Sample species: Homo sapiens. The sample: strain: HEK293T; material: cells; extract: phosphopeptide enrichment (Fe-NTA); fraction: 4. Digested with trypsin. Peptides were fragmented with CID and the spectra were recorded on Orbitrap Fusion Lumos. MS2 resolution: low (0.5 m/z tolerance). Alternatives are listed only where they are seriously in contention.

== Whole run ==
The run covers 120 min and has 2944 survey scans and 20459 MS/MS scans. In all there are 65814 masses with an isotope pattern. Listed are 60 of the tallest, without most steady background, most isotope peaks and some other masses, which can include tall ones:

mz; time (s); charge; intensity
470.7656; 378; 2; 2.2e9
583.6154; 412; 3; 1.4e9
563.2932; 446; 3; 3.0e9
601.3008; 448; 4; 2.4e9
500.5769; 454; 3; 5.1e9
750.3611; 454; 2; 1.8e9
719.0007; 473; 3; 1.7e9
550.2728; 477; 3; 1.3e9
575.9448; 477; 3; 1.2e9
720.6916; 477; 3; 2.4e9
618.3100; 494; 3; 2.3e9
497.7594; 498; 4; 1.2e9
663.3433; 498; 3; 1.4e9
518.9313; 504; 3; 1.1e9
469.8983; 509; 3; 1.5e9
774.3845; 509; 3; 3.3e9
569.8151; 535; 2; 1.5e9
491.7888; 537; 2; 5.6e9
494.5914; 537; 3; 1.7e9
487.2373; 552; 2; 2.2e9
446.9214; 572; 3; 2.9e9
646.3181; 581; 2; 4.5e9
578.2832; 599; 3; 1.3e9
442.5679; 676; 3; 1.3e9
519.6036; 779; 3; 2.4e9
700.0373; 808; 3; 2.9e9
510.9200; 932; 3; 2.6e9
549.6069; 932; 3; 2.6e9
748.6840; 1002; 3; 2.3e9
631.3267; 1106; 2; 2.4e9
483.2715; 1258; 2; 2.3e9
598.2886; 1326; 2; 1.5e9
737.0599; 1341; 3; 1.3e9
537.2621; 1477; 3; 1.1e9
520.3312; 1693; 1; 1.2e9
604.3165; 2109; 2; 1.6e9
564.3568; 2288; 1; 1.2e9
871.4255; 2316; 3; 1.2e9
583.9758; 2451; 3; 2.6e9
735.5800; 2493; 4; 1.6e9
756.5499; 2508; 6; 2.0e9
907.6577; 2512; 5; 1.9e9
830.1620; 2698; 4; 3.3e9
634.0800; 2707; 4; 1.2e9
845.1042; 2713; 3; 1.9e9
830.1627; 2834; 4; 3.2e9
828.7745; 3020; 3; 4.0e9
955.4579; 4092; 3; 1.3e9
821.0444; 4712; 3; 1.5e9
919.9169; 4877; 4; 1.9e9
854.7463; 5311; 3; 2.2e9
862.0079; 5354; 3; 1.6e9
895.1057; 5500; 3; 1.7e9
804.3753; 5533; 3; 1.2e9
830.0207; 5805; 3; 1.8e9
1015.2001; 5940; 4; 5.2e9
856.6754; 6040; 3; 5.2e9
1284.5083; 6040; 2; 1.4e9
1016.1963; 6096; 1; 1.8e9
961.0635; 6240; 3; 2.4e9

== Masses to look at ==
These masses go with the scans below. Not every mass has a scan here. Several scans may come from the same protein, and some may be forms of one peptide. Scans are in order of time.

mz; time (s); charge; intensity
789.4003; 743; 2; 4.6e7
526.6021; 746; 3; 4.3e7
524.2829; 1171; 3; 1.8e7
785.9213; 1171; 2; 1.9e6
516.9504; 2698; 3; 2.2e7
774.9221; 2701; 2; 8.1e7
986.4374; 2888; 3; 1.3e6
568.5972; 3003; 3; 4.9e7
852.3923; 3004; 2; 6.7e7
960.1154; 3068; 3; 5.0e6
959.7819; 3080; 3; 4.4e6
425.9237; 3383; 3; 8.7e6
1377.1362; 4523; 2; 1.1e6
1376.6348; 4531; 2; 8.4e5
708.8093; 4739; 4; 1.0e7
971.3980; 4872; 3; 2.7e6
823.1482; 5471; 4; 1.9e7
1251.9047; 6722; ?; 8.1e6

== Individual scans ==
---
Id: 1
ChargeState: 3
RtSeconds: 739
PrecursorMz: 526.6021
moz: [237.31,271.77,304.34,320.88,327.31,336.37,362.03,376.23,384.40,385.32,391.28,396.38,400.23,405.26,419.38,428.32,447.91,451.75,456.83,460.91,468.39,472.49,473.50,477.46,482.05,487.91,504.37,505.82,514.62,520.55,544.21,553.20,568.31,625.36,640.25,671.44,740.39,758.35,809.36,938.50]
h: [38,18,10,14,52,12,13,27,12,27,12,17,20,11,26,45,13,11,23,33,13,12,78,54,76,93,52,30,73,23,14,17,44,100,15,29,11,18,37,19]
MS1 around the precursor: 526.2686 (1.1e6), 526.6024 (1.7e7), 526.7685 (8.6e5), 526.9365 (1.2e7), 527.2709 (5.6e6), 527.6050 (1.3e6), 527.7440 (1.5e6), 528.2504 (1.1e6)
Candidate: [TMT6plex]-PGPSGPSES[Phospho]PK[TMT6plex] [0.99]
Explained peaks: 237.31 (y2++); 271.77 (y3-H3PO4++); 304.34 (b5-H2O++); 320.88 (y3++); 327.31 (b1); 336.37 (y4-H3PO4++); 362.03 (b6++); 376.23 (y1); 384.40 (b2); 385.32 (y4++); 396.38 (b7-H2O++); 405.26 (b7++); 428.32 (y6-H3PO4++ or y5++); 456.83 (y7-H3PO4++); 460.91 (b8-H2O++); 468.39 (y6-H2O++); 473.50 (y2); 477.46 (y6++); 504.37 (b9-H3PO4++); 505.82 (y7++); 544.21 (b9-H2O++); 553.20 (b9++ or b10-H3PO4++); 568.31 (b4); 625.36 (b5); 640.25 (y3); 671.44 (y4-H3PO4); 758.35 (y5-H3PO4); 809.36 (b7); 938.50 (b8)

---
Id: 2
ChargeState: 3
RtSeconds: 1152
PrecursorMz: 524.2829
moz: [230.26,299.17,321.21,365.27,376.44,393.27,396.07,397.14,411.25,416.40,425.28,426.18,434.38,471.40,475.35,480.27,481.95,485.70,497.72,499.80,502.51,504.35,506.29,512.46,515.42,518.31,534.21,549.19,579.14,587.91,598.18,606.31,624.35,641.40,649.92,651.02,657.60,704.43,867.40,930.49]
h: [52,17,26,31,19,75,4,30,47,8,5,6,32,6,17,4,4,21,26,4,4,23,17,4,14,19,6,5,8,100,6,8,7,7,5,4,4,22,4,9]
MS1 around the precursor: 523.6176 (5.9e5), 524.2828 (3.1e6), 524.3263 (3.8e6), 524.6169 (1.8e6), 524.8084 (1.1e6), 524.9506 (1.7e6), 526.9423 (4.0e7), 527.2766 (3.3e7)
Candidate: [TMT6plex]-S[Phospho]PPLPEHQK[TMT6plex] [0.99]
Explained peaks: 321.21 (y3++); 376.44 (y1); 397.14 (b1); 425.28 (y5-H2O++); 434.38 (y5++); 481.95 (y6-H2O++); 485.70 (b7-H3PO4++); 504.35 (y2); 518.31 (parent-H2O+++); 534.21 (b7++); 549.19 (b8-H3PO4++); 587.91 (y8++); 606.31 (b4-H3PO4); 624.35 (y3-NH3); 641.40 (y3); 704.43 (b4); 867.40 (y5); 930.49 (b6)

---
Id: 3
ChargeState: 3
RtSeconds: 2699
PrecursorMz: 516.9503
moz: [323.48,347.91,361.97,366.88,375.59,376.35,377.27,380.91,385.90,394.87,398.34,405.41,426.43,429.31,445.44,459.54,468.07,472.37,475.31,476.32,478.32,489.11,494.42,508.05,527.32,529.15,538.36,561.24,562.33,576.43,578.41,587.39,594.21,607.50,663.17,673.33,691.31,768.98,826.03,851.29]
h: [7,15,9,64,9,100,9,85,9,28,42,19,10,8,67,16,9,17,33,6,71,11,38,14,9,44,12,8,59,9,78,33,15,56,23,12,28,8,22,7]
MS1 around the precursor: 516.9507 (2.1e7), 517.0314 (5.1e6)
Candidate: [TMT6plex]-PAPVS[Phospho]PESVK[TMT6plex] [0.99]
Explained peaks: 376.35 (y1); 377.27 (y1 13C); 380.91 (b6-H3PO4++ or b5++); 394.87 (y5++); 398.34 (b2); 445.44 (b7-H3PO4++); 475.31 (y2); 476.32 (y2 13C); 478.32 (y6++); 489.11 (b8-H3PO4++); 494.42 (b7++); 562.33 (y3); 576.43 (y8++ or b4-H2O); 578.41 (b9-H2O++); 587.39 (b9++); 594.21 (b4); 673.33 (y4-H2O); 691.31 (y4)

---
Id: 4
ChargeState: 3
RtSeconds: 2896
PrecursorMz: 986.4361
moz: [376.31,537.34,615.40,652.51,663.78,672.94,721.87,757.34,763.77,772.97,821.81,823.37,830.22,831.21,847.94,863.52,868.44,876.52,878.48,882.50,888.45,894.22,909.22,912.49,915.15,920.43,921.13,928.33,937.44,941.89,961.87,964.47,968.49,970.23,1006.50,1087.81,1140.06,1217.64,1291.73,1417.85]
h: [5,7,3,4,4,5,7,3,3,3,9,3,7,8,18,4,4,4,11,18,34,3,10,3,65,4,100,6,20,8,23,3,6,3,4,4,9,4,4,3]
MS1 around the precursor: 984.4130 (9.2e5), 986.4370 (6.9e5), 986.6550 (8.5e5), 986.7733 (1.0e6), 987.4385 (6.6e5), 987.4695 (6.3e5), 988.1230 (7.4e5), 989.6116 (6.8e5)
Candidate: [TMT6plex]-K[TMT6plex]DNQES[Phospho]SDAELS[Phospho]S[Phospho]SEYIK[TMT6plex] [0.40]; else [TMT6plex]-K[TMT6plex]DNQESS[Phospho]DAELS[Phospho]S[Phospho]SEYIK[TMT6plex] [0.35]; else [TMT6plex]-K[TMT6plex]DNQES[Phospho]SDAELS[Phospho]SS[Phospho]EYIK[TMT6plex] [0.10]; else [TMT6plex]-K[TMT6plex]DNQESS[Phospho]DAELS[Phospho]SS[Phospho]EYIK[TMT6plex] [0.10]
Explained peaks for the first candidate: 376.31 (y1); 537.34 (b5++); 615.40 (b7-H3PO4++); 652.51 (y3); 672.94 (b8-H3PO4++); 721.87 (b8++); 757.34 (b9++); 772.97 (b10-H3PO4++); 821.81 (b10++); 868.44 (y5); 878.48 (b11++); 894.22 (y13-H3PO4++); 937.44 (y6-H3PO4); 961.87 (b12++); 1217.64 (y8-H3PO4); 1291.73 (b17++); 1417.85 (y10-H3PO4)

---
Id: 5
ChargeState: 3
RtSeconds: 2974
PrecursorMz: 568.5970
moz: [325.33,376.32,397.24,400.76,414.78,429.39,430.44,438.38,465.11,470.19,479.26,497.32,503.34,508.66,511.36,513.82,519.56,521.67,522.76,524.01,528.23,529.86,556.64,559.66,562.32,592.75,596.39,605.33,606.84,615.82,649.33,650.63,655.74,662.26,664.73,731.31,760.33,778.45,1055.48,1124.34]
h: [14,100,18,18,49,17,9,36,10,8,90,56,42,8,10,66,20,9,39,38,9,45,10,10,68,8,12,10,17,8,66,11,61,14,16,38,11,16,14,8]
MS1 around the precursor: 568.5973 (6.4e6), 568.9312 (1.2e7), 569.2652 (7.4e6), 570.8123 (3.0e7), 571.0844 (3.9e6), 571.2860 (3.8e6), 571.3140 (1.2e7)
Candidate: [TMT6plex]-S[Phospho]PPAS[Phospho]PESWK[TMT6plex] [0.99]
Explained peaks: 325.33 (y3++); 376.32 (y1); 397.24 (b1); 414.78 (b6-H3PO4++); 429.39 (y5-H2O++); 438.38 (y5++); 479.26 (b7-H3PO4++); 508.66 (y7-H3PO4++); 521.67 (y6++); 522.76 (b8-H3PO4++); 528.23 (b7++); 562.32 (y2); 605.33 (y9-H3PO4++); 615.82 (b9-H3PO4++); 649.33 (y3); 655.74 (b9-H2O++); 662.26 (b4); 664.73 (b9++); 731.31 (b5-H3PO4); 760.33 (y4-H2O); 778.45 (y4); 1055.48 (b7); 1124.34 (b8-H2O)

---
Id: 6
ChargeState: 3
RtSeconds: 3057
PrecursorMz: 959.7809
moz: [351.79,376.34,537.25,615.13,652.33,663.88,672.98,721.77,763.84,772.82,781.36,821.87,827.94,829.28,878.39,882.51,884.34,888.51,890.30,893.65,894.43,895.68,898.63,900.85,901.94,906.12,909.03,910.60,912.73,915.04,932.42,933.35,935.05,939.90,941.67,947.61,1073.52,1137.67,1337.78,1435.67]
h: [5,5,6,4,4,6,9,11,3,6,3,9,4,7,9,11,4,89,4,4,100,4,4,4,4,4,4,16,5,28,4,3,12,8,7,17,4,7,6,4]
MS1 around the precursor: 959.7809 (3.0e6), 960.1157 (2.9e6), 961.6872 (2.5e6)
Candidate: [TMT6plex]-K[TMT6plex]DNQES[Phospho]SDAELS[Phospho]SSEYIK[TMT6plex] [0.25]; else [TMT6plex]-K[TMT6plex]DNQESS[Phospho]DAELS[Phospho]SSEYIK[TMT6plex] [0.15]; else [TMT6plex]-K[TMT6plex]DNQES[Phospho]SDAELSSS[Phospho]EYIK[TMT6plex] [0.15]; else [TMT6plex]-K[TMT6plex]DNQES[Phospho]SDAELSS[Phospho]SEYIK[TMT6plex] [0.15]
Explained peaks for the first candidate: 351.79 (b2++); 376.34 (y1); 537.25 (b5++); 652.33 (y3); 672.98 (b8-H3PO4++); 721.77 (b8++); 772.82 (b10-H3PO4++); 781.36 (y4); 821.87 (b10++); 829.28 (b11-H3PO4++); 878.39 (b11++); 912.73 (b12-H3PO4++); 1073.52 (b5); 1137.67 (y8-H3PO4); 1337.78 (y10-H3PO4); 1435.67 (y10)

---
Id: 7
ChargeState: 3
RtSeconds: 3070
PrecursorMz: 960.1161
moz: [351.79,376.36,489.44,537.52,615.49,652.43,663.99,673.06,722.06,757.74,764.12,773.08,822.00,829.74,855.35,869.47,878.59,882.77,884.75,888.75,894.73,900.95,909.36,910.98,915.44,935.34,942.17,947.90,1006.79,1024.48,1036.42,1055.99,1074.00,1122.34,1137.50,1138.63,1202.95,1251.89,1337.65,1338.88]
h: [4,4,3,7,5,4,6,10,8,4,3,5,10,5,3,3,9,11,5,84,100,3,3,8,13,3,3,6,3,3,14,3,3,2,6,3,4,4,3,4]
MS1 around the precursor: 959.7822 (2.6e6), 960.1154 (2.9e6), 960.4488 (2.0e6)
Candidate: [TMT6plex]-K[TMT6plex]DNQES[Phospho]SDAELSSS[Phospho]EYIK[TMT6plex] as its M+1 isotope [0.25]; else [TMT6plex]-K[TMT6plex]DNQESS[Phospho]DAELSSS[Phospho]EYIK[TMT6plex] as its M+1 isotope [0.20]; else [TMT6plex]-K[TMT6plex]DNQES[Phospho]SDAELSS[Phospho]SEYIK[TMT6plex] as its M+1 isotope [0.20]; else [TMT6plex]-K[TMT6plex]DNQESS[Phospho]DAELSS[Phospho]SEYIK[TMT6plex] as its M+1 isotope [0.15]
Explained peaks for the first candidate: 351.79 (b2++); 376.36 (y1); 489.44 (y2); 537.52 (b5++); 615.49 (b7-H3PO4++); 652.43 (y3); 673.06 (b8-H3PO4++); 722.06 (b8++); 773.08 (b10-H3PO4++); 822.00 (b10++); 829.74 (b11-H3PO4++); 869.47 (b11-H2O++); 878.59 (b11++); 1024.48 (y7-H3PO4); 1122.34 (y7); 1202.95 (b17-H3PO4++); 1337.65 (y10-H3PO4)

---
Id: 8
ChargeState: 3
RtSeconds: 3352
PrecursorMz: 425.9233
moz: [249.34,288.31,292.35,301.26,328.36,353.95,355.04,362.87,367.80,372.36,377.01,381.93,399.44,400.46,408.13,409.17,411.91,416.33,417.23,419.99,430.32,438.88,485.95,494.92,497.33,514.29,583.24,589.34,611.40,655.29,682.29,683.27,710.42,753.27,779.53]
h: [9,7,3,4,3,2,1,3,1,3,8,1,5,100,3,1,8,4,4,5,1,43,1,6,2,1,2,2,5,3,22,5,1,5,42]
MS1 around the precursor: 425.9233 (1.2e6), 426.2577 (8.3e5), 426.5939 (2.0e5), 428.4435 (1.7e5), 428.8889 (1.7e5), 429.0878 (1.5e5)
Candidate: [TMT6plex]-AVPPVS[Dehydrated]PELR [0.90]
Explained peaks: 249.34 (b3++); 288.31 (y2); 292.35 (y5++); 301.26 (b1); 372.36 (a2); 400.46 (b2); 438.88 (y8++); 494.92 (b8++); 682.29 (y6); 683.27 (y6 13C); 779.53 (y7)

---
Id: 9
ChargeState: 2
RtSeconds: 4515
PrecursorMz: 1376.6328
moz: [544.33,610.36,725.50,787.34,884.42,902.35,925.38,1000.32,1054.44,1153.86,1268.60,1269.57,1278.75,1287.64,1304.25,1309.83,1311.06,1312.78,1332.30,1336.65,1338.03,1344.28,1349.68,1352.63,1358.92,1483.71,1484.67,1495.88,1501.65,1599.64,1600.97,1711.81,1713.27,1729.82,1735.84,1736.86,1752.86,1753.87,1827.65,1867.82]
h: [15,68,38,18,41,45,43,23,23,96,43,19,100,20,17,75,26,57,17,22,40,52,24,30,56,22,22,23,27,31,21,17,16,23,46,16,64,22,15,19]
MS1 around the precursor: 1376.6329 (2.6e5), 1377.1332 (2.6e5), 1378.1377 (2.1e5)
Candidate: [TMT6plex]-GQES[Phospho]SSDQEQVDVESIDFSK[TMT6plex] [0.40]; else [TMT6plex]-GQESS[Phospho]SDQEQVDVESIDFSK[TMT6plex] [0.40]; else [TMT6plex]-GQESSS[Phospho]DQEQVDVESIDFSK[TMT6plex] [0.15]
Explained peaks for the first candidate: 544.33 (b3); 610.36 (y3); 725.50 (y4); 787.34 (b6-H3PO4); 902.35 (b7-H3PO4); 925.38 (y6); 1000.32 (b7); 1054.44 (y7); 1153.86 (y8); 1268.60 (y9); 1269.57 (y9 13C); 1287.64 (b10-H3PO4); 1349.68 (y10-H2O); 1495.88 (y11); 1501.65 (b12-H3PO4); 1599.64 (b12); 1729.82 (b14-H3PO4); 1752.86 (y13); 1753.87 (y13 13C); 1827.65 (b14); 1867.82 (y14)

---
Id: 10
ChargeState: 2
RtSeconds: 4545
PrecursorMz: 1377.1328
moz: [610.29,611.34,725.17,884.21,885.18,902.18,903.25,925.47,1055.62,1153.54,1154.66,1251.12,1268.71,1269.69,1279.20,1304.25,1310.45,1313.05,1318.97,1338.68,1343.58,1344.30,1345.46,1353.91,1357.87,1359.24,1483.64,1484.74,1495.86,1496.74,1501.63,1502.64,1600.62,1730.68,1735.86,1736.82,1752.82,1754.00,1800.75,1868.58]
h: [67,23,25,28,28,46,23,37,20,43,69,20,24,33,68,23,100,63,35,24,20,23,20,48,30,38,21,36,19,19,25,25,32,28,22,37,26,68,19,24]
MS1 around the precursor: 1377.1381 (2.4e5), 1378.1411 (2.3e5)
Candidate: [TMT6plex]-GQES[Phospho]SSDQEQVDVESIDFSK[TMT6plex] as its M+1 isotope [0.45]; else [TMT6plex]-GQESS[Phospho]SDQEQVDVESIDFSK[TMT6plex] as its M+1 isotope [0.30]; else [TMT6plex]-GQESSS[Phospho]DQEQVDVESIDFSK[TMT6plex] as its M+1 isotope [0.20]
Explained peaks for the first candidate: 610.29 (y3); 611.34 (y3 13C); 725.17 (y4); 885.18 (b6); 902.18 (b7-H3PO4); 903.25 (b7-H3PO4 13C); 925.47 (y6); 1153.54 (y8); 1268.71 (y9); 1484.74 (b11); 1495.86 (y11); 1496.74 (y11 13C); 1501.63 (b12-H3PO4); 1502.64 (b12-H3PO4 13C); 1600.62 (b13-H3PO4); 1735.86 (y13-NH3); 1752.82 (y13)

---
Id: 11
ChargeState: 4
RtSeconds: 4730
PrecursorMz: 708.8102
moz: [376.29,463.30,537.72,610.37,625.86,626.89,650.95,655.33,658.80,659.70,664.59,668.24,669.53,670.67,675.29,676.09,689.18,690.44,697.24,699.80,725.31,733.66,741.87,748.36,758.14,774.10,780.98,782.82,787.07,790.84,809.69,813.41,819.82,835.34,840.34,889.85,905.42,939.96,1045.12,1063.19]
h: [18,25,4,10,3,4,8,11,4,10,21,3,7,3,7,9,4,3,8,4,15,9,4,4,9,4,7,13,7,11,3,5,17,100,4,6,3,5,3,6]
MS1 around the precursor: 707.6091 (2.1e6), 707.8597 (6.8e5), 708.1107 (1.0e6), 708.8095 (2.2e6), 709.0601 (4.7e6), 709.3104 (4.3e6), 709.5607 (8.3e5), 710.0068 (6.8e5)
Candidate: [TMT6plex]-GQES[Phospho]SS[Phospho]DQEQVDVESIDFSK[TMT6plex] [0.30]; else [TMT6plex]-GQESS[Phospho]S[Phospho]DQEQVDVESIDFSK[TMT6plex] [0.30]; else [TMT6plex]-GQES[Phospho]S[Phospho]SDQEQVDVESIDFSK[TMT6plex] [0.25]
Explained peaks for the first candidate: 376.29 (y1); 463.30 (y2); 610.37 (y3); 725.31 (y4); 733.66 (b10++ or b11-H3PO4++); 748.36 (y11++); 782.82 (b11++); 840.34 (b12++); 889.85 (b13++); 905.42 (b14-H3PO4++)

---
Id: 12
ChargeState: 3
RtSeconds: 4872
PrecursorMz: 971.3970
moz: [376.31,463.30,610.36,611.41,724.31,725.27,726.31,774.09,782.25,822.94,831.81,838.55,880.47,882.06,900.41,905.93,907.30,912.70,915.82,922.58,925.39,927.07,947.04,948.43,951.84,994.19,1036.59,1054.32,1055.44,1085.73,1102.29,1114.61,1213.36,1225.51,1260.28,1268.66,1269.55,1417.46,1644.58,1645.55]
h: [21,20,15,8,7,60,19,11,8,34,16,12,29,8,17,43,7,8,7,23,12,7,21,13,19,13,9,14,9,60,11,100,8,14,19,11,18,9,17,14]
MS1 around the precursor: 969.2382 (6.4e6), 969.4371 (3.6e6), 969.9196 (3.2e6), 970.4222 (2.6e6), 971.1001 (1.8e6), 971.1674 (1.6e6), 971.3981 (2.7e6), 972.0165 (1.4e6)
Candidate: [TMT6plex]-GQES[Phospho]S[Phospho]S[Phospho]DQEQVDVESIDFSK[TMT6plex] [0.90]
Explained peaks: 376.31 (y1); 463.30 (y2); 610.36 (y3); 611.41 (y3 13C); 724.31 (b10-H3PO4++); 725.27 (y4); 726.31 (y4 13C); 774.09 (b11-H3PO4++); 822.94 (b11++); 838.55 (y5); 880.47 (b12++); 907.30 (y6-H2O); 925.39 (y6); 994.19 (b14++); 1036.59 (y7-H2O); 1054.32 (y7); 1055.44 (y7 13C); 1085.73 (b16-H2O++); 1225.51 (b18++); 1260.28 (a8 or b19-H2O++); 1268.66 (y9); 1417.46 (b9); 1644.58 (b11); 1645.55 (b11 13C)

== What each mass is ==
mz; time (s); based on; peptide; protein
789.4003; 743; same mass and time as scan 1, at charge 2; [TMT6plex]-PGPSGPSES[Phospho]PK[TMT6plex]; CHAMP1
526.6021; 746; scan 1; [TMT6plex]-PGPSGPSES[Phospho]PK[TMT6plex]; CHAMP1
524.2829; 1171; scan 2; [TMT6plex]-S[Phospho]PPLPEHQK[TMT6plex]; CHAMP1
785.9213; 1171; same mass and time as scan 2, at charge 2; [TMT6plex]-S[Phospho]PPLPEHQK[TMT6plex]; CHAMP1
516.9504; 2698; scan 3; [TMT6plex]-PAPVS[Phospho]PESVK[TMT6plex]; CHAMP1
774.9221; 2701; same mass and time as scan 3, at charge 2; [TMT6plex]-PAPVS[Phospho]PESVK[TMT6plex]; CHAMP1
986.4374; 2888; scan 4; [TMT6plex]-K[TMT6plex]DNQES[Phospho]SDAELS[Phospho]S[Phospho]SEYIK[TMT6plex] (site uncertain); CHAMP1
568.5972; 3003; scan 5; [TMT6plex]-S[Phospho]PPAS[Phospho]PESWK[TMT6plex]; CHAMP1
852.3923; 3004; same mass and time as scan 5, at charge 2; [TMT6plex]-S[Phospho]PPAS[Phospho]PESWK[TMT6plex]; CHAMP1
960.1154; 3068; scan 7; [TMT6plex]-K[TMT6plex]DNQES[Phospho]SDAELSSS[Phospho]EYIK[TMT6plex] as its M+1 isotope (only a guess); CHAMP1, if the peptide is right
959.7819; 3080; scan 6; [TMT6plex]-K[TMT6plex]DNQES[Phospho]SDAELS[Phospho]SSEYIK[TMT6plex] (only a guess); CHAMP1, if the peptide is right
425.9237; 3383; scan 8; [TMT6plex]-AVPPVS[Dehydrated]PELR; CHAMP1
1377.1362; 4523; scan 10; [TMT6plex]-GQES[Phospho]SSDQEQVDVESIDFSK[TMT6plex] as its M+1 isotope (site uncertain); CHAMP1
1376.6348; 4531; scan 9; [TMT6plex]-GQES[Phospho]SSDQEQVDVESIDFSK[TMT6plex] (site uncertain); CHAMP1
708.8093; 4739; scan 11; [TMT6plex]-GQES[Phospho]SS[Phospho]DQEQVDVESIDFSK[TMT6plex] (site uncertain); CHAMP1
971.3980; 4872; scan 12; [TMT6plex]-GQES[Phospho]S[Phospho]S[Phospho]DQEQVDVESIDFSK[TMT6plex]; CHAMP1
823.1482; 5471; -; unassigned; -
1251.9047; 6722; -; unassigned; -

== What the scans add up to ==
- Scans 1, 2, 3, 4, 5, 8, 9, 10, 11 and 12: 7 peptides of Chromosome alignment-maintaining phosphoprotein 1 (CHAMP1, Q96JM3). These scans cover residues 108-116, 210-219, 382-391, 411-420, 499-509, 621-638 and 648-667 of its 812 residues. Scans 6 and 7 may belong here too.